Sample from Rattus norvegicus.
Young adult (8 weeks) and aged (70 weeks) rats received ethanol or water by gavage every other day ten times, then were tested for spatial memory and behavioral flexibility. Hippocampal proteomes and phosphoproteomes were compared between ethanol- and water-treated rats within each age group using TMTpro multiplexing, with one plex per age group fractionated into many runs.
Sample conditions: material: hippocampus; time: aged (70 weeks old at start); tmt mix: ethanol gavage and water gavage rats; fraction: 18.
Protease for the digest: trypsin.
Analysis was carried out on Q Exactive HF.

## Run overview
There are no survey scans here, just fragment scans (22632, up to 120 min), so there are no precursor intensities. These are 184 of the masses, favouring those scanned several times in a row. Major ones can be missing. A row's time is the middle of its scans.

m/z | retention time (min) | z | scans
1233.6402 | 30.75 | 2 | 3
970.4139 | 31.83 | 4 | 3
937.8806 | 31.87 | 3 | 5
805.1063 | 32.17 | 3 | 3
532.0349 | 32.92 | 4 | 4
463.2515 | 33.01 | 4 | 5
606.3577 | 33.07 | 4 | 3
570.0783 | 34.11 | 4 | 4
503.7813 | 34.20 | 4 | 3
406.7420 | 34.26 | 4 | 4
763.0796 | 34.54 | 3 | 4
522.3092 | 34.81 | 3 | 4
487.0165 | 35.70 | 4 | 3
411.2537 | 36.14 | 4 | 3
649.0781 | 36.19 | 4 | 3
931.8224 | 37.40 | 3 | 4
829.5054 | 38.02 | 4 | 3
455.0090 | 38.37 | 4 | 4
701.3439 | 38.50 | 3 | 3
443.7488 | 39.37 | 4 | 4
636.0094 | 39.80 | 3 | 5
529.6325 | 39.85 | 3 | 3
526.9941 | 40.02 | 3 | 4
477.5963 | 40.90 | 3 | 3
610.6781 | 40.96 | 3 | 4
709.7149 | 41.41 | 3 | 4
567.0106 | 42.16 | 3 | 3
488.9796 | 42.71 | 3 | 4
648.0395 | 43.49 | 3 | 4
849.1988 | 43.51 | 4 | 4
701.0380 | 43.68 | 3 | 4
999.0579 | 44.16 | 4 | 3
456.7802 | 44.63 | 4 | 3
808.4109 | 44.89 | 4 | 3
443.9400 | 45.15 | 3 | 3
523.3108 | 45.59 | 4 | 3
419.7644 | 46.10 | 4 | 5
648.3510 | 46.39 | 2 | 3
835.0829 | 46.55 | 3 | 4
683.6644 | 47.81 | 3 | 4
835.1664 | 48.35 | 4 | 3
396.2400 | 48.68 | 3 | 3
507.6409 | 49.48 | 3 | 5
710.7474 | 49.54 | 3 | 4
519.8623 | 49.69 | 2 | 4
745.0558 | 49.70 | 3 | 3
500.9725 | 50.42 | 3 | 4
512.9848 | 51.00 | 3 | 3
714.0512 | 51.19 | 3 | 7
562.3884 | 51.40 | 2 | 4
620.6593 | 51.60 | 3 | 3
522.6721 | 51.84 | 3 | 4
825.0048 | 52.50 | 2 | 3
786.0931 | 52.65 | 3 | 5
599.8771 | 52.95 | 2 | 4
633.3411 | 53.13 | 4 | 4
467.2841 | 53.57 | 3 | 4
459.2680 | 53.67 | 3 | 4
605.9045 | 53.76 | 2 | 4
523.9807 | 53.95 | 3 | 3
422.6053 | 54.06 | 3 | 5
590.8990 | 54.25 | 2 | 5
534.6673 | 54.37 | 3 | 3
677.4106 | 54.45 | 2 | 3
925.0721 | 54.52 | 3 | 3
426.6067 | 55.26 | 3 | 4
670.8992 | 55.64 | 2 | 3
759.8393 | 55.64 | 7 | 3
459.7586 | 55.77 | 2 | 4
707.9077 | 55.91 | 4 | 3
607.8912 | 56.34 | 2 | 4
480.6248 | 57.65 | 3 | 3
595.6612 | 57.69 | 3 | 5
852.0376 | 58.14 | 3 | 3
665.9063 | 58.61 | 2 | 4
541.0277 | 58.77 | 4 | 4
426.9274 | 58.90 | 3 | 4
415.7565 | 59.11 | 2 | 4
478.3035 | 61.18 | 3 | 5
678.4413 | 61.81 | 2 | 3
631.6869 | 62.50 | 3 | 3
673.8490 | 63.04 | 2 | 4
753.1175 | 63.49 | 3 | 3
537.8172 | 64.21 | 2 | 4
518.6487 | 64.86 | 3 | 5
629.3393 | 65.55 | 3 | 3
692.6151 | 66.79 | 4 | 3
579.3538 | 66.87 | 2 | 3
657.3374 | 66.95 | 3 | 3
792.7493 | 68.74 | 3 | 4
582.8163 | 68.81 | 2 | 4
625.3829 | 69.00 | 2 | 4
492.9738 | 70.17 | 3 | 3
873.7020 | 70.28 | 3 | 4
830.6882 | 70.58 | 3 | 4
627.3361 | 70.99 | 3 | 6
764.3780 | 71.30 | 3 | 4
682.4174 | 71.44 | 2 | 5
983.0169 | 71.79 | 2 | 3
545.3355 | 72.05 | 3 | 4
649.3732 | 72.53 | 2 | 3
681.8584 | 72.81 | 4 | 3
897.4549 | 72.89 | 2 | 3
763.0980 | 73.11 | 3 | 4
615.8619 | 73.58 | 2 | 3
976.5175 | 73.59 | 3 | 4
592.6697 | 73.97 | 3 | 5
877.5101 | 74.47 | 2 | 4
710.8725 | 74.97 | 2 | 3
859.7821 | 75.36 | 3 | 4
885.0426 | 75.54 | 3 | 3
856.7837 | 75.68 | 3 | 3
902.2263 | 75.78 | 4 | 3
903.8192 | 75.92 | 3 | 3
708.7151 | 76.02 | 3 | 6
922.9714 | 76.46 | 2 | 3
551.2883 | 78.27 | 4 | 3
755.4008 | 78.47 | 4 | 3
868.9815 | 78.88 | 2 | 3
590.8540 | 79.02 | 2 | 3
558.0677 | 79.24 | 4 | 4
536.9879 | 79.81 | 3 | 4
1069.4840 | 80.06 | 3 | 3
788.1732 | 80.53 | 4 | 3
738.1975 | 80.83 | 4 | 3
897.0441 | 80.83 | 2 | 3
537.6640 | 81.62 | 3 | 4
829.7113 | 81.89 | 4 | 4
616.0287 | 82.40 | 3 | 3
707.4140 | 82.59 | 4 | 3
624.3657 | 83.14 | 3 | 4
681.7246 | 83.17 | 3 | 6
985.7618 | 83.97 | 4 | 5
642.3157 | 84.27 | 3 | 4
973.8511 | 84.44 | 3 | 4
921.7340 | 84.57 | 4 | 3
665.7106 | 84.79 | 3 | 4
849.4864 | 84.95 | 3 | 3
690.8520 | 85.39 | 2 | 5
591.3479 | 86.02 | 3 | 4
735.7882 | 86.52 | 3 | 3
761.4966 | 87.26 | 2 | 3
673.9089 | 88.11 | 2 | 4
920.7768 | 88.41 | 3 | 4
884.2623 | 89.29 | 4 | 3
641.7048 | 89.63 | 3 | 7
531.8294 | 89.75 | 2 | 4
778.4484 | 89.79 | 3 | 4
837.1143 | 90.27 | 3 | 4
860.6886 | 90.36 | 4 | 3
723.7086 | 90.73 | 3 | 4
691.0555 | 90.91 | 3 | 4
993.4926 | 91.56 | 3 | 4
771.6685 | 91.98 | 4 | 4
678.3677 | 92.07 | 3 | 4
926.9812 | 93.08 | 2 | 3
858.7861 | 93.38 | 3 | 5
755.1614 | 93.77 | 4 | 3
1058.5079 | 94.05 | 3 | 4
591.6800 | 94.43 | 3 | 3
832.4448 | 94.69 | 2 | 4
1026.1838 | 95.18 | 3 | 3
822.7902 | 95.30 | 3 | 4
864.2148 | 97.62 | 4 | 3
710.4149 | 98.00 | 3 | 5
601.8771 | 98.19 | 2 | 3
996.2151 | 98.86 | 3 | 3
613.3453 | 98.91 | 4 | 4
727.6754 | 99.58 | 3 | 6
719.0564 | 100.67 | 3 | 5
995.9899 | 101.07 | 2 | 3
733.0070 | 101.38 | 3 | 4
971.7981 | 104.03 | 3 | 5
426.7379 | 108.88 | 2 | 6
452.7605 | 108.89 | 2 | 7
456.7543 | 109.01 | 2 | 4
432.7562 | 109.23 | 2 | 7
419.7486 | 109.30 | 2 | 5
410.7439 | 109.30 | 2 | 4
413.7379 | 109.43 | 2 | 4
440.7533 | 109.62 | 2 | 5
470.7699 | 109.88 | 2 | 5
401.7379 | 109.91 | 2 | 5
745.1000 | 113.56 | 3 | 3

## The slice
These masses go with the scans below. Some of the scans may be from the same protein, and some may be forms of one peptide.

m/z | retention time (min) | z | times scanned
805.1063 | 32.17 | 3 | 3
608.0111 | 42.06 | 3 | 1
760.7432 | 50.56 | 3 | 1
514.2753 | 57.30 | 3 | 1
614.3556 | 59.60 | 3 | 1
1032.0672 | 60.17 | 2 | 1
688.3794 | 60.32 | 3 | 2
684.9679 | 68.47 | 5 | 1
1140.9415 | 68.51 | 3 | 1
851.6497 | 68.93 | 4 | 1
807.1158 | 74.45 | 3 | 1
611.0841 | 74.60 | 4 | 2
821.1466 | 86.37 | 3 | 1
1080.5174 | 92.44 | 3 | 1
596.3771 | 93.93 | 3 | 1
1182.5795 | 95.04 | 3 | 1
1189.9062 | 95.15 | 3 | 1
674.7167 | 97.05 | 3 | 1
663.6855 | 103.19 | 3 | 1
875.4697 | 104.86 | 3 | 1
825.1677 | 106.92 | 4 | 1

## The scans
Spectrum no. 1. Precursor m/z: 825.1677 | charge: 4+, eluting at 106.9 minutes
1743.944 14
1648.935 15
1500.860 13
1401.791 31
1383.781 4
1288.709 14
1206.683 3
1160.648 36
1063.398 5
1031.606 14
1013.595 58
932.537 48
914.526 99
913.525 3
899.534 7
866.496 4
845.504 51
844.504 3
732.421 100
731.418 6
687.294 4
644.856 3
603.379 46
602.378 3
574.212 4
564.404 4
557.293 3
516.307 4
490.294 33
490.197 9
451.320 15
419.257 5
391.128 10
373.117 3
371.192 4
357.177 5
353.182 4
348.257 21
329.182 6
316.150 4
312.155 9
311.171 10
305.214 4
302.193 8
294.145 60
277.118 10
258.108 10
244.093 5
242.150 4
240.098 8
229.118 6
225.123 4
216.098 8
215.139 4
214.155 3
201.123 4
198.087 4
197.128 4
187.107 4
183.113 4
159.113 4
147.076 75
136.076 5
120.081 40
Labelled peaks: 147.076 is y1; 294.145 is y2; 419.257 is b1; 490.294 is b2; 603.379 is b3; 732.421 is b4; 845.504 is b5; 932.537 is b6; 1031.606 is b7; 1160.648 is b8; 1288.709 is b9; 1401.791 is b10; 1500.860 is b11; 1743.944 is b13; 277.118 is y2-NH3; 914.526 is b6-H2O; 1013.595 is b7-H2O; 1383.781 is b10-H2O; 159.113 is int SV-CO; 183.113 is int LS-H2O; 187.107 is int SV; 197.128 is int TL-H2O; 198.087 is int NT-H2O; 201.123 is int LS; 214.155 is int QL-CO; 215.139 is int TL; 216.098 is int NT; 229.118 is int VE; 240.098 is int EQ-H2O; 242.150 is int QL; 244.093 is int NE; 258.108 is int EQ; 311.171 is int INT-H2O; 316.150 is int SVE; 329.182 is int INT; 353.182 is int EQL-H2O; 357.177 is int VEQ; 371.192 is int EQL; 373.117 is int NEM[Oxidation]-H2O; 391.128 is int NEM[Oxidation]; 490.197 is int VNEM[Oxidation]; 120.081 is imm F; 305.214 is cleaved tag
Ranked matches:
- [TMTpro]-NAIELSVEQLVNEM[Oxidation]VSEDNQINTLFQ (confident)
Source protein: A-kinase anchor protein 5 (Akap5, P24587)

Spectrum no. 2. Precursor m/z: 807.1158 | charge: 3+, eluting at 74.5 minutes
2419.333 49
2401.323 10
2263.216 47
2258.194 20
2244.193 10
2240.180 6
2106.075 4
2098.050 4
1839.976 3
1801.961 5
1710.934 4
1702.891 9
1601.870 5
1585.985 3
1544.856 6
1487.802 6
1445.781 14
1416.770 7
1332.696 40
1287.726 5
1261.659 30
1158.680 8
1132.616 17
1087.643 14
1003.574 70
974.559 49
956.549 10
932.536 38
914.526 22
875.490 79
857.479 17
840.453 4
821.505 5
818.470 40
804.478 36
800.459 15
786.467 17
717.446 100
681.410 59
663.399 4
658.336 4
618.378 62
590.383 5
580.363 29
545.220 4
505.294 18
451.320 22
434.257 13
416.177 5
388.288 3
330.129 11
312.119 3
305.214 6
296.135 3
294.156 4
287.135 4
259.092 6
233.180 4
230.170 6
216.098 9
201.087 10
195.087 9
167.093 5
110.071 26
Labelled peaks: 451.320 is y1; 580.363 is y2; 681.410 is y3; 818.470 is y4; 875.490 is y5; 974.559 is y6; 1087.643 is y7; 1158.680 is y8; 1287.726 is y9; 1416.770 is y10; 1487.802 is y11; 1702.891 is y13; 1801.961 is y14; 434.257 is b1; 505.294 is b2; 618.378 is b3; 717.446 is b4; 804.478 is b5; 932.536 is b6; 1003.574 is b7; 1132.616 is b8; 1261.659 is b9; 1332.696 is b10; 1445.781 is b11; 1544.856 is b12; 1601.870 is b13; 1839.976 is b15; 663.399 is y3-H2O; 800.459 is y4-H2O; 857.479 is y5-H2O; 956.549 is y6-H2O; 786.467 is b5-H2O; 914.526 is b6-H2O; 590.383 is a3; 2419.333 is precursor; 167.093 is int GH-CO; 195.087 is int GH; 201.087 is int AE; 216.098 is int SQ; 259.092 is int EE; 287.135 is int SQA; 294.156 is int VGH; 296.135 is int GHT; 312.119 is int AEE-H2O; 330.129 is int AEE; 416.177 is int SQAE; 110.071 is imm H; 305.214 is cleaved tag
Ranked matches:
- [TMTpro]-EAIVSQAEEAIVGHTEK[TMTpro] (confident)
Source protein: a variant or close relative of A-kinase anchor protein 5 (Akap5, P24587)

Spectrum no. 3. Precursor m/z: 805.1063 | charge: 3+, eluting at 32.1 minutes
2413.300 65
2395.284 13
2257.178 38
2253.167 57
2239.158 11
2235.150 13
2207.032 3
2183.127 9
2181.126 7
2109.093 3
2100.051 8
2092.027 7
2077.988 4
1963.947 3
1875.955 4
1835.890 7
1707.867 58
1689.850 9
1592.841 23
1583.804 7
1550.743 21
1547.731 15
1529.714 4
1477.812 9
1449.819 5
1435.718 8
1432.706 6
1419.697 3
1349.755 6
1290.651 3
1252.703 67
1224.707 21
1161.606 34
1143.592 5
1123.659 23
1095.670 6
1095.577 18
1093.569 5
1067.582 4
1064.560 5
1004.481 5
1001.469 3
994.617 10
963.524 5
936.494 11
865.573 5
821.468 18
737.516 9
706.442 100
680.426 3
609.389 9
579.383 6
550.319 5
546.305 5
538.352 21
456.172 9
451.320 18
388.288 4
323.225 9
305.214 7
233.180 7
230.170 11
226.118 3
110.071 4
Labelled peaks: 451.320 is y1; 538.352 is y2; 609.389 is y3; 706.442 is y4; 821.468 is y5; 936.494 is y6; 1064.560 is y7; 1161.606 is y8; 1290.651 is y9; 1419.697 is y10; 737.516 is b1; 865.573 is b2; 994.617 is b3; 1123.659 is b4; 1252.703 is b5; 1349.755 is b6; 1477.812 is b7; 1592.841 is b8; 1707.867 is b9; 1875.955 is b11; 1143.592 is y8-H2O; 1689.850 is b9-H2O; 1095.670 is a4; 1224.707 is a5; 1449.819 is a7; 2413.300 is precursor; 226.118 is int PQ; 456.172 is int PQDD; 305.214 is cleaved tag
Ranked matches:
- [TMTpro]-K[TMTpro]QEEEPQDDPASK[TMTpro] (confident)
Source protein: Nucleolar RNA helicase 2 (Ddx21, Q3B8Q1)

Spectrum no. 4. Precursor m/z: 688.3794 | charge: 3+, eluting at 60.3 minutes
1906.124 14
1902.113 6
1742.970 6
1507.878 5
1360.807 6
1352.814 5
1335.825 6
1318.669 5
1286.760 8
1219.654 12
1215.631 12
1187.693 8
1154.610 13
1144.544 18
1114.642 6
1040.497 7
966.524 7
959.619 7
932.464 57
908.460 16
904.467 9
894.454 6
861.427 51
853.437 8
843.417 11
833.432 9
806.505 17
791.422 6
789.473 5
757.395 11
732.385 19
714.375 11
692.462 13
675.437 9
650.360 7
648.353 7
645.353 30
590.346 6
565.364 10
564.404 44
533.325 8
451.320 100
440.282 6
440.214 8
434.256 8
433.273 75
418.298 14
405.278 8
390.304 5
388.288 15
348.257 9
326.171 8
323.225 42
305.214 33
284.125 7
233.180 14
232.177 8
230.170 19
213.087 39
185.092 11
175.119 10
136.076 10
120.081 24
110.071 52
Labelled peaks: 451.320 is y1; 564.404 is y2; 692.462 is y3; 806.505 is y4; 433.273 is b1; 645.353 is b3; 732.385 is b4; 861.427 is b5; 932.464 is b6; 1144.544 is b8; 675.437 is y3-NH3; 789.473 is y4-NH3; 1114.642 is y7-NH3; 714.375 is b4-H2O; 843.417 is b5-H2O; 405.278 is a1; 833.432 is a5; 904.467 is a6; 185.092 is int PD-CO; 213.087 is int PD; 284.125 is int APD; 326.171 is int PDL; 440.214 is int PDLN; 305.214 is cleaved tag
Ranked matches:
- [TMTpro]-QPDSEAPDLNQLK[TMTpro] (confident)
Source protein: KIAA1671 homolog (Kiaa1671, A0A8I6AS67)

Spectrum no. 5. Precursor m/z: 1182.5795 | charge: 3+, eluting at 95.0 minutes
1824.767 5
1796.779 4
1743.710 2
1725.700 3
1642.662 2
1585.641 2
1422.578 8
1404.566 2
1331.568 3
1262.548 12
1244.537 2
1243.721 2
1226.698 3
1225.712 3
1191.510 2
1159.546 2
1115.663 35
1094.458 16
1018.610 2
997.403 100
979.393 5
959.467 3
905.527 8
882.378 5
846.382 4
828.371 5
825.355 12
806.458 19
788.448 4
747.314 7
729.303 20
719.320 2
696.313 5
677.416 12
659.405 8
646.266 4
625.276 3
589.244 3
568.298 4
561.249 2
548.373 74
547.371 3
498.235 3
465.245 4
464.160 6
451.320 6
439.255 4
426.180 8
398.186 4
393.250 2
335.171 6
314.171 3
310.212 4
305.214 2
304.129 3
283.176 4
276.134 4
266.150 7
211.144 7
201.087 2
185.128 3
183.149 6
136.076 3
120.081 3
Labelled peaks: 451.320 is y1; 548.373 is y2; 677.416 is y3; 806.458 is y4; 905.527 is y5; 1018.610 is y6; 1115.663 is y7; 1243.721 is y8; 465.245 is b1; 625.276 is b2; 696.313 is b3; 825.355 is b4; 882.378 is b5; 997.403 is b6; 1094.458 is b7; 1191.510 is b8; 1262.548 is b9; 1422.578 is b10; 1585.641 is b11; 1642.662 is b12; 1743.710 is b13; 659.405 is y3-H2O; 788.448 is y4-H2O; 1225.712 is y8-H2O; 1226.698 is y8-NH3; 979.393 is b6-H2O; 1244.537 is b9-H2O; 1404.566 is b10-H2O; 1725.700 is b13-H2O; 1824.767 is b14-H2O; 183.149 is int PL-CO; 185.128 is int LA; 201.087 is int AE; 211.144 is int PL; 266.150 is int PPA; 276.134 is int FQ; 310.212 is int PLV; 314.171 is int LAE; 426.180 is int PPAC[Carbamidomethyl]; 439.255 is int PLVE; 568.298 is int PLVEE; 589.244 is int PPAC[Carbamidomethyl]Y; 646.266 is int PPAC[Carbamidomethyl]YG; 120.081 is imm F; 136.076 is imm Y; 305.214 is cleaved tag
Ranked matches:
- [TMTpro]-C[Carbamidomethyl]C[Carbamidomethyl]AEGDPPAC[Carbamidomethyl]YGTVLAEFQPLVEEPK[TMTpro] (confident)
Source protein: Albumin (Alb, P02770)

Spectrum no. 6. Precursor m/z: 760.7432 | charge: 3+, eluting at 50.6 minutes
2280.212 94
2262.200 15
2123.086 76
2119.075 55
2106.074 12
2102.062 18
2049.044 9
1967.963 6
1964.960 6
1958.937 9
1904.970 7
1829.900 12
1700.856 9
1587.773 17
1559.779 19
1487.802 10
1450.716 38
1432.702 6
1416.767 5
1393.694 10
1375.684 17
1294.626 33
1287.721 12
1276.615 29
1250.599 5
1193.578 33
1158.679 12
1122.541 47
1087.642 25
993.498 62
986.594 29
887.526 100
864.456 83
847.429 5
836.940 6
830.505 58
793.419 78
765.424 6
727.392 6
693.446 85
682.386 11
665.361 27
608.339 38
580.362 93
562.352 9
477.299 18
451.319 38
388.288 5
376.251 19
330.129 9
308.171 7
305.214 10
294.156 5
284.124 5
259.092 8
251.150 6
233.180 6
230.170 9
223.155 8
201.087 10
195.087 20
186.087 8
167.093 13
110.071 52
Labelled peaks: 451.319 is y1; 580.362 is y2; 693.446 is y3; 830.505 is y4; 887.526 is y5; 986.594 is y6; 1087.642 is y7; 1158.679 is y8; 1287.721 is y9; 1416.767 is y10; 1487.802 is y11; 836.940 is y13 2+; 1904.970 is y15; 376.251 is b1; 477.299 is b2; 608.339 is b3; 665.361 is b4; 793.419 is b5; 864.456 is b6; 993.498 is b7; 1122.541 is b8; 1193.578 is b9; 1294.626 is b10; 1393.694 is b11; 1450.716 is b12; 1587.773 is b13; 1700.856 is b14; 1829.900 is b15; 562.352 is y2-H2O; 847.429 is b6-NH3; 1276.615 is b10-H2O; 1375.684 is b11-H2O; 1432.702 is b12-H2O; 765.424 is a5; 1559.779 is a13; 2280.212 is precursor; 167.093 is int GH-CO; 186.087 is int GQ; 195.087 is int GH; 201.087 is int AE; 223.155 is int HI-CO; 251.150 is int HI; 259.092 is int EE; 294.156 is int VGH; 308.171 is int GHI; 330.129 is int AEE; 110.071 is imm H; 305.214 is cleaved tag
Ranked matches:
- [TMTpro]-ATMGQAEEATVGHIEK[TMTpro] (confident)
Source protein: A-kinase anchor protein 5 (Akap5, P24587)

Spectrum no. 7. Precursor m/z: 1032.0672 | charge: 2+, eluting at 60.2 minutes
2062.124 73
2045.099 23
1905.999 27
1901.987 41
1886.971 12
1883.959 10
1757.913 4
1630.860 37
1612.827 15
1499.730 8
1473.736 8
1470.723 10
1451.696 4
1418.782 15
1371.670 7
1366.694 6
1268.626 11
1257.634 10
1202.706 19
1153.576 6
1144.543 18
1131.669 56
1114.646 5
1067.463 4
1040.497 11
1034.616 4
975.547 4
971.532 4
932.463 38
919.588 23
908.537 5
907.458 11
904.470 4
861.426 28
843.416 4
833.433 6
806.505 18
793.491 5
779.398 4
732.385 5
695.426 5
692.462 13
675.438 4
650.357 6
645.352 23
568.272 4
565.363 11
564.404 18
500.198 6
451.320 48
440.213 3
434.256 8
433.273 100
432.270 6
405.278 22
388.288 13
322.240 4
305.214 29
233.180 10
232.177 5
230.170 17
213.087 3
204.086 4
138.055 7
The same neutral mass as scan 4, at another charge and at about the same time. Shared peaks include scan 4's b4, b5, b6, b8, y1, y2, y3 and y4.
Labelled peaks: 451.320 is y1; 564.404 is y2; 692.462 is y3; 806.505 is y4; 919.588 is y5; 1034.616 is y6; 1131.669 is y7; 1202.706 is y8; 1418.782 is y10; 1630.860 is y12; 433.273 is b1; 645.352 is b3; 732.385 is b4; 861.426 is b5; 932.463 is b6; 1144.543 is b8; 1257.634 is b9; 1371.670 is b10; 1499.730 is b11; 675.438 is y3-NH3; 1114.646 is y7-NH3; 843.416 is b5-H2O; 405.278 is a1; 833.433 is a5; 904.470 is a6; 213.087 is int PD; 440.213 is int PDLN; 500.198 is int PDSEA; 568.272 is int PDLNQ; 305.214 is cleaved tag
Ranked matches:
- [TMTpro]-QPDSEAPDLNQLK[TMTpro] (confident)
Source protein: KIAA1671 homolog (Kiaa1671, A0A8I6AS67)

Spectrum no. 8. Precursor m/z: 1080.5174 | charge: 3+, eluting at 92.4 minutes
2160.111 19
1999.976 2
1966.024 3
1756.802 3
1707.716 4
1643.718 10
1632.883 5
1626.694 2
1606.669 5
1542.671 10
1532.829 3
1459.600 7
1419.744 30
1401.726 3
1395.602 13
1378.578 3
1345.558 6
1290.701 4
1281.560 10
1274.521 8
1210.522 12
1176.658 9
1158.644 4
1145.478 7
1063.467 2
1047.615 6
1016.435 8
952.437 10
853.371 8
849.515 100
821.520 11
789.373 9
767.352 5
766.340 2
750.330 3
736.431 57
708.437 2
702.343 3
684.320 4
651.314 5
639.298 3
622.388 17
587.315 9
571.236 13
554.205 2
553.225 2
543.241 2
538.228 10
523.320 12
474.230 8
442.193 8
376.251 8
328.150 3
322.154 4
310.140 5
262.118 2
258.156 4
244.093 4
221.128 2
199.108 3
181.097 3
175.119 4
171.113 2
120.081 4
Labelled peaks: 175.119 is y1; 322.154 is y2; 538.228 is y4; 651.314 is y5; 766.340 is y6; 853.371 is y7; 1016.435 is y8; 1145.478 is y9; 1274.521 is y10; 1345.558 is y11; 1459.600 is y12; 1606.669 is y13; 1707.716 is y14; 376.251 is b1; 523.320 is b2; 622.388 is b3; 736.431 is b4; 849.515 is b5; 1047.615 is b7; 1176.658 is b8; 1290.701 is b9; 1419.744 is b10; 1532.829 is b11; 1966.024 is b15; 258.156 is y2-CH4SO; 474.230 is y4-CH4SO; 587.315 is y5-CH4SO; 702.343 is y6-CH4SO; 789.373 is y7-CH4SO; 952.437 is y8-CH4SO; 1210.522 is y10-CH4SO; 1281.560 is y11-CH4SO; 1395.602 is y12-CH4SO; 1542.671 is y13-CH4SO; 1643.718 is y14-CH4SO; 1756.802 is y15-CH4SO; 1158.644 is b8-H2O; 1401.726 is b10-H2O; 708.437 is a4; 821.520 is a5; 171.113 is int PT-CO; 181.097 is int PT-H2O; 199.108 is int PT; 244.093 is int EN; 262.118 is int FN; 310.140 is int PTE-H2O; 328.150 is int PTE; 442.193 is int PTEN; 571.236 is int PTENE; 684.320 is int PTENEL; 120.081 is imm F
Ranked matches:
- [TMTpro]-AFVNLPTENELTFNAEEYSDISEM[Oxidation]R (confident)
Source protein: Nck-associated protein 1 (Nckap1, P55161)

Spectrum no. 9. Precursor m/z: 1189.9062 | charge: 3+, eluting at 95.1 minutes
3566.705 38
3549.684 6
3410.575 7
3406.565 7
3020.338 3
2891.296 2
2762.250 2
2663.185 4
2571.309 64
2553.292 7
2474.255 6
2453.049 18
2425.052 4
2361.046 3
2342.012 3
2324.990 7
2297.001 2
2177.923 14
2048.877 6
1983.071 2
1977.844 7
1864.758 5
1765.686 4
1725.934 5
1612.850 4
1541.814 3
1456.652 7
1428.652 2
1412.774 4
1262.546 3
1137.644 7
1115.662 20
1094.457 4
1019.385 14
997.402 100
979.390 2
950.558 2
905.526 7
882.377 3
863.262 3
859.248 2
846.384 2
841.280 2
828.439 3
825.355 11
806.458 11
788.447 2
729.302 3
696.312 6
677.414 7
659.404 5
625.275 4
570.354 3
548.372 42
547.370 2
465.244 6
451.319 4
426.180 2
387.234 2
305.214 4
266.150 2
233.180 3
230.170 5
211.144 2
Compared with scan 5, the neutral mass is about 21.98 Da heavier. The peaks in common include scan 5's b7, b9, y1, y2, y3, y4, y5 and y7.
Labelled peaks: 451.319 is y1; 548.372 is y2; 677.414 is y3; 806.458 is y4; 905.526 is y5; 1115.662 is y7; 1541.814 is y10; 1612.850 is y11; 1725.934 is y12; 1983.071 is y15; 2474.255 is y19; 2571.309 is y20; 465.244 is b1; 625.275 is b2; 696.312 is b3; 825.355 is b4; 882.377 is b5; 997.402 is b6; 1094.457 is b7; 1262.546 is b9; 2177.923 is b17; 2324.990 is b18; 2453.049 is b19; 2663.185 is b21; 2762.250 is b22; 2891.296 is b23; 3020.338 is b24; 659.404 is y3-H2O; 788.447 is y4-H2O; 2553.292 is y20-H2O; 979.390 is b6-H2O; 2297.001 is a18; 2425.052 is a19; 211.144 is int PL; 266.150 is int PPA; 426.180 is int PPAC[Carbamidomethyl]; 305.214 is cleaved tag
Ranked matches:
- [TMTpro]-C[Carbamidomethyl]C[Carbamidomethyl]AEGDPPAC[Carbamidomethyl]YGTVLAEFQPLVEEPK[TMTpro], carrying a sodium ion in place of a proton (+21.982 Da) at an undetermined site (probable)
Source protein: Albumin (Alb, P02770)

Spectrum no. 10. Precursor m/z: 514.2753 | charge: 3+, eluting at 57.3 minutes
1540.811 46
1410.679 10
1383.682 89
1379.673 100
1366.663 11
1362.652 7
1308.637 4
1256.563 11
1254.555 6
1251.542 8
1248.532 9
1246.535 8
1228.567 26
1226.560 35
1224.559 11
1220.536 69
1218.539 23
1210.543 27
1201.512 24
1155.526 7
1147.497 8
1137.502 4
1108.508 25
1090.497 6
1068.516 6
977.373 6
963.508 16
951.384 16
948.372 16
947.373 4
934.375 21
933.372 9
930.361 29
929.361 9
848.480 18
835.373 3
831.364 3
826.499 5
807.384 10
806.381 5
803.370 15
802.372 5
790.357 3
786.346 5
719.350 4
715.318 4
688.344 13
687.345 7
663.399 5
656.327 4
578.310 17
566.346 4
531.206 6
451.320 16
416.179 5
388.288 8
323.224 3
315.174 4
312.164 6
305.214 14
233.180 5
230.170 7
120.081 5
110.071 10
Labelled peaks: 451.320 is y1; 566.346 is y2; 826.499 is y4; 963.508 is y5; 578.310 is b3; 715.318 is b4; 1090.497 is b7; 1540.811 is precursor; 120.081 is imm F; 305.214 is cleaved tag
Ranked matches:
- [TMTpro]-SADDFIDK[TMTpro] with a sodium ion in place of a proton (+21.982 Da); the site is not settled (possible)
Source protein: Nck-associated protein 1 (Nckap1, P55161), if the peptide is right

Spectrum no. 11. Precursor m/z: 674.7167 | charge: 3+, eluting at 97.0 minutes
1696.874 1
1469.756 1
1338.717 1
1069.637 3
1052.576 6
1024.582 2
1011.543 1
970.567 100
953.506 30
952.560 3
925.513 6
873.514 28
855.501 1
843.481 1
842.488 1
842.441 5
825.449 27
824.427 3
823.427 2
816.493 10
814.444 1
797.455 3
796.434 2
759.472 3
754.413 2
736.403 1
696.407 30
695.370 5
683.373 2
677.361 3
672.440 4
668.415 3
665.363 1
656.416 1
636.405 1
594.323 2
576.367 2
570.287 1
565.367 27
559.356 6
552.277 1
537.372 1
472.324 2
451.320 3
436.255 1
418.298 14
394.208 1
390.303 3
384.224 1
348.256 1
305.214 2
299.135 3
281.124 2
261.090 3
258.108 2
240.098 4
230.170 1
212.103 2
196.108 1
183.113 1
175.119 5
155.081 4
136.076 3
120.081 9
Labelled peaks: 175.119 is y1; 472.324 is y4; 559.356 is y5; 672.440 is y6; 759.472 is y7; 816.493 is y8; 873.514 is y9; 970.567 is y10; 1069.637 is y11; 418.298 is b1; 565.367 is b2; 696.407 is b3; 825.449 is b4; 953.506 is b5; 1052.576 is b6; 855.501 is y9-H2O; 952.560 is y10-H2O; 390.303 is a1; 537.372 is a2; 668.415 is a3; 797.455 is a4; 925.513 is a5; 1024.582 is a6; 155.081 is int PG; 212.103 is int PGG; 240.098 is int EQ-H2O; 258.108 is int EQ; 261.090 is int ME; 299.135 is int PGGS; 120.081 is imm F; 305.214 is cleaved tag
Ranked matches:
- [TMTpro]-IFMEQVPGGSLSALLR (confident)
Source protein: mitogen-activated protein kinase kinase kinase (Map3k5, A0A8I6AEL0)

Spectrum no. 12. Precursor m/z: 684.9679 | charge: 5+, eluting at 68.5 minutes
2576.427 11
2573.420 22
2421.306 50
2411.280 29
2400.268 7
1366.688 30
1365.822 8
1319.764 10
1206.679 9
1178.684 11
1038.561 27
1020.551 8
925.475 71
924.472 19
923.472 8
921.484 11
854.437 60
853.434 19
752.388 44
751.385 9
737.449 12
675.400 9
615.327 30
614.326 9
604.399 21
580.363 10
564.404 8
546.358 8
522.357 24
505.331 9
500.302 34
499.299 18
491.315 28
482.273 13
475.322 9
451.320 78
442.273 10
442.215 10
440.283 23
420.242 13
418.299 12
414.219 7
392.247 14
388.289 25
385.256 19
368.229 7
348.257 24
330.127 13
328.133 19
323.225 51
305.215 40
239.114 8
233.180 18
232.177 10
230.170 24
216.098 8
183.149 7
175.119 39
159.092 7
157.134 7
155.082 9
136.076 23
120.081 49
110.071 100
Labelled peaks: 451.320 is y1; 522.357 is y2; 737.449 is y4; 392.247 is b1; 491.315 is b2; 604.399 is b3; 505.331 is y2-NH3; 330.127 is int AEE; 110.071 is imm H; 305.215 is cleaved tag
Ranked matches:
- [TMTpro]-SVLSQAEEATVGHTEEATVIQAQSQAK[TMTpro] (possible)
Source protein: A-kinase anchor protein 5 (Akap5, P24587), if the peptide is right

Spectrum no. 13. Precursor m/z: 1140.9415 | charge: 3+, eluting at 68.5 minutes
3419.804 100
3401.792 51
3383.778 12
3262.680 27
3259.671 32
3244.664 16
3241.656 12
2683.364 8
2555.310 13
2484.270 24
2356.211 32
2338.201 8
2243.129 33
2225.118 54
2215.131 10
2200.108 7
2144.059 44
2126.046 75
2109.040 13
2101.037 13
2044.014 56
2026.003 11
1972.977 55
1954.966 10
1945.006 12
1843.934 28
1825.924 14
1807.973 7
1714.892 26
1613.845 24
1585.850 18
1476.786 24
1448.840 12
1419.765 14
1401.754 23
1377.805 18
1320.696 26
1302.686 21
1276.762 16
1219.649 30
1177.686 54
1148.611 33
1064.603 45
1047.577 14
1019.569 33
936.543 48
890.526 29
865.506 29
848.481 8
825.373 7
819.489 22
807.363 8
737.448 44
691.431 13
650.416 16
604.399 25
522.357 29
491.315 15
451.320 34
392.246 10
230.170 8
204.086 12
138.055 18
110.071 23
Labelled peaks: 451.320 is y1; 522.357 is y2; 650.416 is y3; 737.448 is y4; 865.506 is y5; 936.543 is y6; 1064.603 is y7; 1177.686 is y8; 1276.762 is y9; 1377.805 is y10; 1448.840 is y11; 1807.973 is y14; 392.246 is b1; 491.315 is b2; 604.399 is b3; 691.431 is b4; 819.489 is b5; 890.526 is b6; 1019.569 is b7; 1148.611 is b8; 1219.649 is b9; 1320.696 is b10; 1419.765 is b11; 1476.786 is b12; 1613.845 is b13; 1714.892 is b14; 1843.934 is b15; 1972.977 is b16; 2044.014 is b17; 848.481 is y5-NH3; 1047.577 is y7-NH3; 1302.686 is b10-H2O; 1401.754 is b11-H2O; 1825.924 is b15-H2O; 1954.966 is b16-H2O; 2026.003 is b17-H2O; 1585.850 is a13; 110.071 is imm H
Ranked matches:
- [TMTpro]-SVLSQAEEATVGHTEEATVIQAQSQAK[TMTpro] (confident)
Source protein: A-kinase anchor protein 5 (Akap5, P24587)

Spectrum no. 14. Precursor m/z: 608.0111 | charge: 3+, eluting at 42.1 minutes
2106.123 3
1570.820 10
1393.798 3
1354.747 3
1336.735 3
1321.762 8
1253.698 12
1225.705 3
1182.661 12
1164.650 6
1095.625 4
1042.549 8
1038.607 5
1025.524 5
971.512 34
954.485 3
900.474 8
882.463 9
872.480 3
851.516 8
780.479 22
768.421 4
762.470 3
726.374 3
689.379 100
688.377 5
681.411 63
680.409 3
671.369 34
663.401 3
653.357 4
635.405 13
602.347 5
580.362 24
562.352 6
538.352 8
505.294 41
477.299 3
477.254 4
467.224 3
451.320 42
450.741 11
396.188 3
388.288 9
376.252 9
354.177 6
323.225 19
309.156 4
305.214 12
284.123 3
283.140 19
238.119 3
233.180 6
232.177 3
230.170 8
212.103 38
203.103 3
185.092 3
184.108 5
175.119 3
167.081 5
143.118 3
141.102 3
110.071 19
Labelled peaks: 451.320 is y1; 580.362 is y2; 681.411 is y3; 780.479 is y4; 851.516 is y5; 376.252 is b1; 505.294 is b2; 602.347 is b3; 689.379 is b4; 900.474 is b6; 971.512 is b7; 1042.549 is b8; 562.352 is y2-H2O; 663.401 is y3-H2O; 762.470 is y4-H2O; 671.369 is b4-H2O; 768.421 is b5-H2O; 882.463 is b6-H2O; 954.485 is b7-NH3; 1025.524 is b8-NH3; 477.299 is a2; 872.480 is a6; 167.081 is int PS-H2O; 184.108 is int PN-CO; 185.092 is int PS; 212.103 is int PN; 283.140 is int PNA; 354.177 is int PNAA; 396.188 is int PSPN; 467.224 is int PSPNA; 305.214 is cleaved tag
Ranked matches:
- [TMTpro]-AEPSPNAAVTEK[TMTpro] (confident)
Source protein: Membrane-bound glycerophospholipid O-acyltransferase 2 (Mboat2, Q3T1J2)

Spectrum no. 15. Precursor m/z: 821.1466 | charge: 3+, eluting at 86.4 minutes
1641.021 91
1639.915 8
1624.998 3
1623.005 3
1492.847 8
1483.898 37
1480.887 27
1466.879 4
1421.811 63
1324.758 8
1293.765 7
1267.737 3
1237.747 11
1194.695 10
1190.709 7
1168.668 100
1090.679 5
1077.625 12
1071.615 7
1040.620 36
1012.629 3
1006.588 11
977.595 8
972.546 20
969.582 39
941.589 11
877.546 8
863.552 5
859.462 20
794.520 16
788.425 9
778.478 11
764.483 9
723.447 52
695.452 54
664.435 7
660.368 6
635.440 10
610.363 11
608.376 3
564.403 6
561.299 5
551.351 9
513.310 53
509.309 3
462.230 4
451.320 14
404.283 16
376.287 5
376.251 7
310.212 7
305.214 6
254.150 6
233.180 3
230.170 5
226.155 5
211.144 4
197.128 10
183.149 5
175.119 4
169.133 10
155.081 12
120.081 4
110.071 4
Labelled peaks: 175.119 is y1; 462.230 is y4; 561.299 is y5; 660.368 is y6; 788.425 is y7; 859.462 is y8; 972.546 is y9; 1071.615 is y10; 1168.668 is y11; 1267.737 is y12; 1324.758 is y13; 1421.811 is y14; 1492.847 is y15; 1639.915 is y16; 376.251 is b1; 513.310 is b2; 610.363 is b3; 723.447 is b4; 969.582 is b6; 1040.620 is b7; 1194.695 is b9; 1293.765 is b10; 695.452 is a4; 941.589 is a6; 1012.629 is a7; 155.081 is int PG; 169.133 is int VP-CO; 183.149 is int PL-CO; 197.128 is int VP; 211.144 is int PL; 254.150 is int PGV; 310.212 is int PLV; 509.309 is int PVIAQ; 608.376 is int PVIAQV; 110.071 is imm H; 120.081 is imm F; 305.214 is cleaved tag
Ranked matches:
- [TMTpro]-AHPLVFAPGVPVIAQVVGTER (confident)
Source protein: Phospholipase D2 (Pld2, P70498)

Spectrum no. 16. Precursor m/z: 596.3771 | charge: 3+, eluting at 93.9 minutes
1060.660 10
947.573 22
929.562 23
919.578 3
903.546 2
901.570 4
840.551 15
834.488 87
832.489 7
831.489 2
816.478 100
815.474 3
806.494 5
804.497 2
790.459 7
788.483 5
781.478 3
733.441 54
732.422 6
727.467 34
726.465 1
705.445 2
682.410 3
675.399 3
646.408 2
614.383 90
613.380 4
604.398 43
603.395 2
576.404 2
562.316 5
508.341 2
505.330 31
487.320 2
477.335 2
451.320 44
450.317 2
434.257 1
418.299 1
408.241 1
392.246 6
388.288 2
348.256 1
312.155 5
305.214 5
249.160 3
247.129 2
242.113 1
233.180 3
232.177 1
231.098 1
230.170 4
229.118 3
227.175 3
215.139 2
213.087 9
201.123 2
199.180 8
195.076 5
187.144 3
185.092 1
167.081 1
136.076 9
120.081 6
Labelled peaks: 451.320 is y1; 614.383 is y2; 727.467 is y3; 840.551 is y4; 392.246 is b1; 505.330 is b2; 604.398 is b3; 733.441 is b4; 834.488 is b5; 947.573 is b6; 1060.660 is b7; 487.320 is b2-H2O; 816.478 is b5-H2O; 929.562 is b6-H2O; 477.335 is a2; 576.404 is a3; 705.445 is a4; 806.494 is a5; 919.578 is a6; 187.144 is int TI-CO; 199.180 is int IL-CO; 201.123 is int VE-CO; 213.087 is int ET-H2O; 215.139 is int TI; 227.175 is int IL; 229.118 is int VE; 231.098 is int ET; 136.076 is imm Y; 305.214 is cleaved tag
Ranked matches:
- [TMTpro]-SIVETILIYK[TMTpro] (confident)
Source protein: mitogen-activated protein kinase kinase kinase (Map3k5, A0A8I6AEL0)

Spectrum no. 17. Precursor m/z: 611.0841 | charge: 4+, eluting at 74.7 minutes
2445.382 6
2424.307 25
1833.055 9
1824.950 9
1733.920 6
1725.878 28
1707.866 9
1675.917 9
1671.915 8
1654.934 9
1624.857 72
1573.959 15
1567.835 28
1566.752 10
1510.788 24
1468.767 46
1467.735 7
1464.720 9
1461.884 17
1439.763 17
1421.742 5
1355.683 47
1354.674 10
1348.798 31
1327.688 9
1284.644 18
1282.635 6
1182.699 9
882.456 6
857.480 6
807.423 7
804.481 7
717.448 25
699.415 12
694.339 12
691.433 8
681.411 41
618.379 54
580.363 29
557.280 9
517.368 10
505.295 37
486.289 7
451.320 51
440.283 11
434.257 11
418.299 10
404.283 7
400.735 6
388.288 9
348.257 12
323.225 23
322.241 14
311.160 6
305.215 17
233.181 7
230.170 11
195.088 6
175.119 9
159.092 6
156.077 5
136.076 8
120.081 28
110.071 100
Against scan 2, this peptide measures about 21.98 Da heavier. Shared peaks include that scan's b1, b2, b3, b4, b5, y1, y2 and y3. Shifted by that mass: scan 2's b10 to 1354.674.
Labelled peaks: 451.320 is y1; 580.363 is y2; 681.411 is y3; 434.257 is b1; 505.295 is b2; 618.379 is b3; 717.448 is b4; 804.481 is b5; 1354.674 is b10; 400.735 is y4-H2O 2+; 857.480 is y5-H2O; 110.071 is imm H; 305.215 is cleaved tag
Ranked matches:
- [TMTpro]-EAIVSQAEEAIVGHTEK[TMTpro] plus a sodium ion in place of a proton (+21.982 Da), site not determined (probable)
Source protein: a variant or close relative of A-kinase anchor protein 5 (Akap5, P24587)

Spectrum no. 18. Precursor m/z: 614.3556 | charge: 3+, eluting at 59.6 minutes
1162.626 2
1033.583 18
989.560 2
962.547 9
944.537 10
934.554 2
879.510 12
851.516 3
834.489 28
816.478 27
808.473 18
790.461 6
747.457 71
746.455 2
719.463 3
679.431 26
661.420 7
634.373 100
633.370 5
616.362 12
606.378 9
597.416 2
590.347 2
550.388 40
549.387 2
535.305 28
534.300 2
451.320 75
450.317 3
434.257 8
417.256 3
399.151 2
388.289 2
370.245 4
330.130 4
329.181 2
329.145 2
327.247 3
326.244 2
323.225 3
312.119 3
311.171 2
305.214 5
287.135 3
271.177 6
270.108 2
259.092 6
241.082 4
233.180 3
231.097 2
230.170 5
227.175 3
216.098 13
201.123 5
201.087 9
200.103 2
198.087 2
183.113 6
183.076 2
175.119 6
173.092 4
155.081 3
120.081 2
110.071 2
Labelled peaks: 451.320 is y1; 550.388 is y2; 679.431 is y3; 808.473 is y4; 879.510 is y5; 434.257 is b1; 535.305 is b2; 634.373 is b3; 747.457 is b4; 834.489 is b5; 962.547 is b6; 1033.583 is b7; 1162.626 is b8; 661.420 is y3-H2O; 790.461 is y4-H2O; 989.560 is y6-H2O; 616.362 is b3-H2O; 816.478 is b5-H2O; 944.537 is b6-H2O; 606.378 is a3; 719.463 is a4; 934.554 is a6; 173.092 is int AE-CO; 183.076 is int AE-H2O; 183.113 is int TV-H2O; 198.087 is int SQ-H2O; 200.103 is int QA; 201.087 is int AE; 201.123 is int TV; 216.098 is int SQ; 231.097 is int EE-CO; 241.082 is int EE-H2O; 259.092 is int EE; 287.135 is int SQA; 311.171 is int LSQ-H2O; 312.119 is int AEE-H2O; 329.145 is int QAE; 329.181 is int LSQ; 330.130 is int AEE; 305.214 is cleaved tag
Ranked matches:
- [TMTpro]-ETVLSQAEEVK[TMTpro] (confident)
Source protein: A-kinase anchor protein 5 (Akap5, P24587)

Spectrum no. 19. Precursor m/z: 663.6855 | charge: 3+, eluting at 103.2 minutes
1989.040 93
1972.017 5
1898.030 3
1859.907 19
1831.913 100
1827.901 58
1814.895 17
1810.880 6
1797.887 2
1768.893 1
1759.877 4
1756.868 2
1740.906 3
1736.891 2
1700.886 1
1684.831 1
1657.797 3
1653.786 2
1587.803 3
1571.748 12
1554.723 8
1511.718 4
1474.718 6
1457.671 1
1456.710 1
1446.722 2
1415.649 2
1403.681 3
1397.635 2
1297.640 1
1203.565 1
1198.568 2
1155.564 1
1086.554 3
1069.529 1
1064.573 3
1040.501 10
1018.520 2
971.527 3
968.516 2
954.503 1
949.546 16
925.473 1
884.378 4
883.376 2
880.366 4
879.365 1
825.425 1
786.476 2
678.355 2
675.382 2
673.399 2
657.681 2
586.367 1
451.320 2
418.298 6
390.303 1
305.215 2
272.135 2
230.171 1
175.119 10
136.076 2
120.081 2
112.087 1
Labelled peaks: 175.119 is y1; 586.367 is y5; 673.399 is y6; 786.476 is y7; 949.546 is y8; 1064.573 is y9; 1571.748 is y13; 418.298 is b1; 675.382 is b3; 925.473 is b5; 1040.501 is b6; 1203.565 is b7; 1403.681 is b9; 1474.718 is b10; 1587.803 is b11; 1700.886 is b12; 272.135 is y2-NH3; 1198.568 is y10-NH3; 1297.640 is y11-NH3; 1457.671 is y12-NH3; 1554.723 is y13-NH3; 1456.710 is b10-H2O; 1797.887 is b13-NH3; 390.303 is a1; 1446.722 is a10; 657.681 is precursor-H2O 3+; 1989.040 is precursor; 112.087 is imm R-NH3; 136.076 is imm Y; 305.215 is cleaved tag
Ranked matches:
- [TMTpro]-LPC[Carbamidomethyl]VEDYLSAILNR and a sodium ion in place of a proton (+21.982 Da), position not fixed by the fragments (probable)
Source protein: Albumin (Alb, P02770)

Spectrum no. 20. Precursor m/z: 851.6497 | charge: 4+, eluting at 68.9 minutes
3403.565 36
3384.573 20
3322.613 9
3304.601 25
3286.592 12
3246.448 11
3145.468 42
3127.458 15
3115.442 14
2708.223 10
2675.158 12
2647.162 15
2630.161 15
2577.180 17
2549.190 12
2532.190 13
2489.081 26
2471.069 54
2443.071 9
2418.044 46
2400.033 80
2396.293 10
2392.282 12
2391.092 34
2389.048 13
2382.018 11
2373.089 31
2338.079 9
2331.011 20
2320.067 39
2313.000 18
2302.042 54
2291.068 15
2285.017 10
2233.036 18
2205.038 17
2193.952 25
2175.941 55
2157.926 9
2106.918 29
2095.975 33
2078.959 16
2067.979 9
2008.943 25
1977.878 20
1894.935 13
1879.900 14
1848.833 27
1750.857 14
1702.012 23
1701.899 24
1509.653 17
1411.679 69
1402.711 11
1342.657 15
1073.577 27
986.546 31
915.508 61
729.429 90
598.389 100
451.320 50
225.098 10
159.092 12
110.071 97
Labelled peaks: 451.320 is y1; 598.389 is y2; 729.429 is y3; 915.508 is y4; 986.546 is y5; 1073.577 is y6; 1894.935 is y13; 1342.657 is b9; 1509.653 is b10; 1848.833 is b13; 1977.878 is b14; 2106.918 is b15; 2193.952 is b16; 2331.011 is b17; 2418.044 is b18; 2489.081 is b19; 2675.158 is b20; 1411.679 is b10-H3PO4; 1750.857 is b13-H3PO4; 1879.900 is b14-H3PO4; 2008.943 is b15-H3PO4; 2095.975 is b16-H3PO4; 2175.941 is b16-H2O; 2233.036 is b17-H3PO4; 2313.000 is b17-H2O; 2320.067 is b18-H3PO4; 2400.033 is b18-H2O; 2391.092 is b19-H3PO4; 2471.069 is b19-H2O; 2577.180 is b20-H3PO4; 2708.223 is b21-H3PO4; 2647.162 is a20; 3403.565 is precursor; 225.098 is int SH; 110.071 is imm H; 159.092 is imm W
Ranked matches:
- [TMTpro]-SQFSESESRS[Phospho]PLEEESHSAWMFK[TMTpro] (unlikely)
- [TMTpro]-S[Phospho]QFSESESRSPLEEESHSAWMFK[TMTpro] (unlikely)
- [TMTpro]-SQFS[Phospho]ESESRSPLEEESHSAWMFK[TMTpro] (unlikely)
- [TMTpro]-SQFSES[Phospho]ESRSPLEEESHSAWMFK[TMTpro] (unlikely)
Source protein: KIAA1671 homolog (Kiaa1671, A0A8I6AS67)

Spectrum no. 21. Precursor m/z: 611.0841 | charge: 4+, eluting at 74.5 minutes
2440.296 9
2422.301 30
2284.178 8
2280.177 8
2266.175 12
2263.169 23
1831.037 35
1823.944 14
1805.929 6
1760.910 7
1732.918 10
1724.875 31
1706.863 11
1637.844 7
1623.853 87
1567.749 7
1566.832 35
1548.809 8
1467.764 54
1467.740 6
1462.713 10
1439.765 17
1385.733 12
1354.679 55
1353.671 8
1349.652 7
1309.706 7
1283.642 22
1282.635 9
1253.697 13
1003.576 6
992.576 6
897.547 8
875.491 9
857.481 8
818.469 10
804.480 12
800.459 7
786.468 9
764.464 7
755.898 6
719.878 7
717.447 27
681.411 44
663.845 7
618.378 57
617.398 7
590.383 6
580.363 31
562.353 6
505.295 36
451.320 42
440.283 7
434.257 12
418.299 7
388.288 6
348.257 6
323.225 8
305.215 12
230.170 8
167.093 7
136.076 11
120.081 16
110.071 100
Same precursor as scan 17 and at about the same time. Recurring here: that scan's b2, b3, b4, b5, b10, y1, y2 and y3.
Labelled peaks: 451.320 is y1; 580.363 is y2; 681.411 is y3; 818.469 is y4; 875.491 is y5; 719.878 is y10 2+; 1637.844 is y12; 1724.875 is y13; 1823.944 is y14; 434.257 is b1; 505.295 is b2; 618.378 is b3; 717.447 is b4; 804.480 is b5; 1003.576 is b7; 1283.642 is b9; 1354.679 is b10; 1467.764 is b11; 1566.832 is b12; 1623.853 is b13; 1760.910 is b14; 562.353 is y2-H2O; 800.459 is y4-H2O; 857.481 is y5-H2O; 1706.863 is y13-H2O; 1805.929 is y14-H2O; 786.468 is b5-H2O; 1548.809 is b12-H2O; 590.383 is a3; 1439.765 is a11; 1732.918 is a14; 110.071 is imm H; 305.215 is cleaved tag
Ranked matches:
- [TMTpro]-EAIVSQAEEAIVGHTEK[TMTpro] and a sodium ion in place of a proton (+21.982 Da), position not fixed by the fragments (probable)
Source protein: a variant or close relative of A-kinase anchor protein 5 (Akap5, P24587)

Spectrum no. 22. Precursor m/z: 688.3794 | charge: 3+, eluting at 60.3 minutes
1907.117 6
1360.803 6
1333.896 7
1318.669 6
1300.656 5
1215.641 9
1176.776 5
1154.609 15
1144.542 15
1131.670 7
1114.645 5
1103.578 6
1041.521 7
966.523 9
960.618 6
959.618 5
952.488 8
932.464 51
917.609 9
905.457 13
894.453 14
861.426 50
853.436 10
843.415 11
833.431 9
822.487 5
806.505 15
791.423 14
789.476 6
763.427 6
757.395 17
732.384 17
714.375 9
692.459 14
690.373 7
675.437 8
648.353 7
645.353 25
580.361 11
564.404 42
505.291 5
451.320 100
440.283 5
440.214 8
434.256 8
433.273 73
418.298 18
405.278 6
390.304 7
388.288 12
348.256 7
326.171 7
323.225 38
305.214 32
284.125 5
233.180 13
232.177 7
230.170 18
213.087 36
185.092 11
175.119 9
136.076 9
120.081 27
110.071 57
Same precursor as scan 4 and at about the same time. Shared peaks include scan 4's b4, b5, b6, b8, y1, y2, y3 and y4.
Labelled peaks: 451.320 is y1; 564.404 is y2; 692.459 is y3; 806.505 is y4; 1131.670 is y7; 433.273 is b1; 645.353 is b3; 732.384 is b4; 861.426 is b5; 932.464 is b6; 1144.542 is b8; 675.437 is y3-NH3; 789.476 is y4-NH3; 1114.645 is y7-NH3; 714.375 is b4-H2O; 843.415 is b5-H2O; 405.278 is a1; 833.431 is a5; 185.092 is int PD-CO; 213.087 is int PD; 284.125 is int APD; 326.171 is int PDL; 440.214 is int PDLN; 305.214 is cleaved tag
Ranked matches:
- [TMTpro]-QPDSEAPDLNQLK[TMTpro] (confident)
Source protein: KIAA1671 homolog (Kiaa1671, A0A8I6AS67)

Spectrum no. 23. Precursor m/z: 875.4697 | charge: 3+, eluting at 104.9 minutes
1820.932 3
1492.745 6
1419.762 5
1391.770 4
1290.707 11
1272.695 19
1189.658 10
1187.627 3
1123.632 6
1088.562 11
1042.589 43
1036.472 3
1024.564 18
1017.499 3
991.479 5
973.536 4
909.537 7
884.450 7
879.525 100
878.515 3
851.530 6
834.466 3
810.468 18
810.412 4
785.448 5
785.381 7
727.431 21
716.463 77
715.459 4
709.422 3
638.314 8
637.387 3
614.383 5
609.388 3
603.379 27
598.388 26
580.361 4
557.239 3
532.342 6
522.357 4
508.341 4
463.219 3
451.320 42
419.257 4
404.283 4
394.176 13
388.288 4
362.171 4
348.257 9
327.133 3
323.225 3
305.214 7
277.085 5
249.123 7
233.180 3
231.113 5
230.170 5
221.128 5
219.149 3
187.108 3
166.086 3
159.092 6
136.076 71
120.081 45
Labelled peaks: 451.320 is y1; 598.388 is y2; 727.431 is y3; 973.536 is y5; 1088.562 is y6; 1187.627 is y7; 419.257 is b1; 532.342 is b2; 603.379 is b3; 716.463 is b4; 879.525 is b5; 1042.589 is b6; 1189.658 is b7; 1290.707 is b8; 709.422 is y3-H2O; 810.468 is y4-CH4SO; 909.537 is y5-CH4SO; 1024.564 is y6-CH4SO; 1123.632 is y7-CH4SO; 1272.695 is b8-H2O; 1419.762 is b9-H2O; 851.530 is a5; 221.128 is int FT-CO; 231.113 is int FT-H2O; 249.123 is int FT; 277.085 is int M[Oxidation]E; 327.133 is int YY; 362.171 is int FVD; 463.219 is int TFVD; 120.081 is imm F; 136.076 is imm Y; 305.214 is cleaved tag
Ranked matches:
- [TMTpro]-NLALYYFTFVDVM[Oxidation]EFK[TMTpro] (confident)
Source protein: Nck-associated protein 1 (Nckap1, P55161)

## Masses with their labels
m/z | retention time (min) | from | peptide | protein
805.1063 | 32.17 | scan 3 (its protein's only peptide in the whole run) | [TMTpro]-K[TMTpro]QEEEPQDDPASK[TMTpro] | Ddx21 (rests on one peptide)
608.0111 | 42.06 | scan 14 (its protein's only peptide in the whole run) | [TMTpro]-AEPSPNAAVTEK[TMTpro] | Mboat2 (rests on one peptide)
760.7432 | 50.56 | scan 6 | [TMTpro]-ATMGQAEEATVGHIEK[TMTpro] | Akap5
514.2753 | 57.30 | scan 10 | [TMTpro]-SADDFIDK[TMTpro] with a sodium ion in place of a proton (+21.982 Da); the site is not settled (only a guess) | Nckap1, if the peptide is right
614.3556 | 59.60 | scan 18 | [TMTpro]-ETVLSQAEEVK[TMTpro] | Akap5
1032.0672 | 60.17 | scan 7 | [TMTpro]-QPDSEAPDLNQLK[TMTpro] | KIAA1671 homolog (A0A8I6AS67)
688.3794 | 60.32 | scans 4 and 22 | [TMTpro]-QPDSEAPDLNQLK[TMTpro] | KIAA1671 homolog (A0A8I6AS67)
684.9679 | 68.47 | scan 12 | [TMTpro]-SVLSQAEEATVGHTEEATVIQAQSQAK[TMTpro] (uncertain) | Akap5, if the peptide is right
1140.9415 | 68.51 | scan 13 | [TMTpro]-SVLSQAEEATVGHTEEATVIQAQSQAK[TMTpro] | Akap5
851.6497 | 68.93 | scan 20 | [TMTpro]-SQFSESESRS[Phospho]PLEEESHSAWMFK[TMTpro] (site uncertain) | KIAA1671 homolog (A0A8I6AS67)
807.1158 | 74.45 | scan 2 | [TMTpro]-EAIVSQAEEAIVGHTEK[TMTpro] | a variant or close relative of Akap5
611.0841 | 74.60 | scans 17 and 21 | [TMTpro]-EAIVSQAEEAIVGHTEK[TMTpro] with a sodium ion in place of a proton (+21.982 Da); the site is not settled | a variant or close relative of Akap5
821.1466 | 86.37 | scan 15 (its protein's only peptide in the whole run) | [TMTpro]-AHPLVFAPGVPVIAQVVGTER | Pld2 (rests on one peptide)
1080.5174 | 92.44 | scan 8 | [TMTpro]-AFVNLPTENELTFNAEEYSDISEM[Oxidation]R | Nckap1
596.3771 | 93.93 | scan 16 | [TMTpro]-SIVETILIYK[TMTpro] | Map3k5
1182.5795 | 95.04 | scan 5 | [TMTpro]-C[Carbamidomethyl]C[Carbamidomethyl]AEGDPPAC[Carbamidomethyl]YGTVLAEFQPLVEEPK[TMTpro] | Alb
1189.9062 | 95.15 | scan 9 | [TMTpro]-C[Carbamidomethyl]C[Carbamidomethyl]AEGDPPAC[Carbamidomethyl]YGTVLAEFQPLVEEPK[TMTpro] plus a sodium ion in place of a proton (+21.982 Da), site not determined | Alb
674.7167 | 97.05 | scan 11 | [TMTpro]-IFMEQVPGGSLSALLR | Map3k5
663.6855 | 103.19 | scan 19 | [TMTpro]-LPC[Carbamidomethyl]VEDYLSAILNR with a sodium ion in place of a proton (+21.982 Da) (unlocalised) | Alb
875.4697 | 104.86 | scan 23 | [TMTpro]-NLALYYFTFVDVM[Oxidation]EFK[TMTpro] | Nckap1
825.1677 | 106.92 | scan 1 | [TMTpro]-NAIELSVEQLVNEM[Oxidation]VSEDNQINTLFQ | Akap5

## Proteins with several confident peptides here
- Scans 1, 2, 6, 13, 17, 18 and 21: 5 peptides of A-kinase anchor protein 5 (Akap5, P24587) or of its close relatives. Scan 12 may belong here too.
- Scans 4, 7, 20 and 22: 2 peptides of KIAA1671 homolog (Kiaa1671, A0A8I6AS67). These scans cover residues 86-98 and 248-270 of its 386 residues.
- Scans 5, 9 and 19: 2 peptides of Albumin (Alb, P02770). These scans cover residues 384-409 and 470-483 of its 608 residues.
- Scans 8 and 23: 2 peptides of Nck-associated protein 1 (Nckap1, P55161). These scans cover residues 89-104 and 813-837 of its 1128 residues. Scan 10 may belong here too.
- Scans 11 and 16: 2 peptides of mitogen-activated protein kinase kinase kinase (Map3k5, A0A8I6AEL0). These scans cover residues 520-529 and 759-774 of its 1381 residues.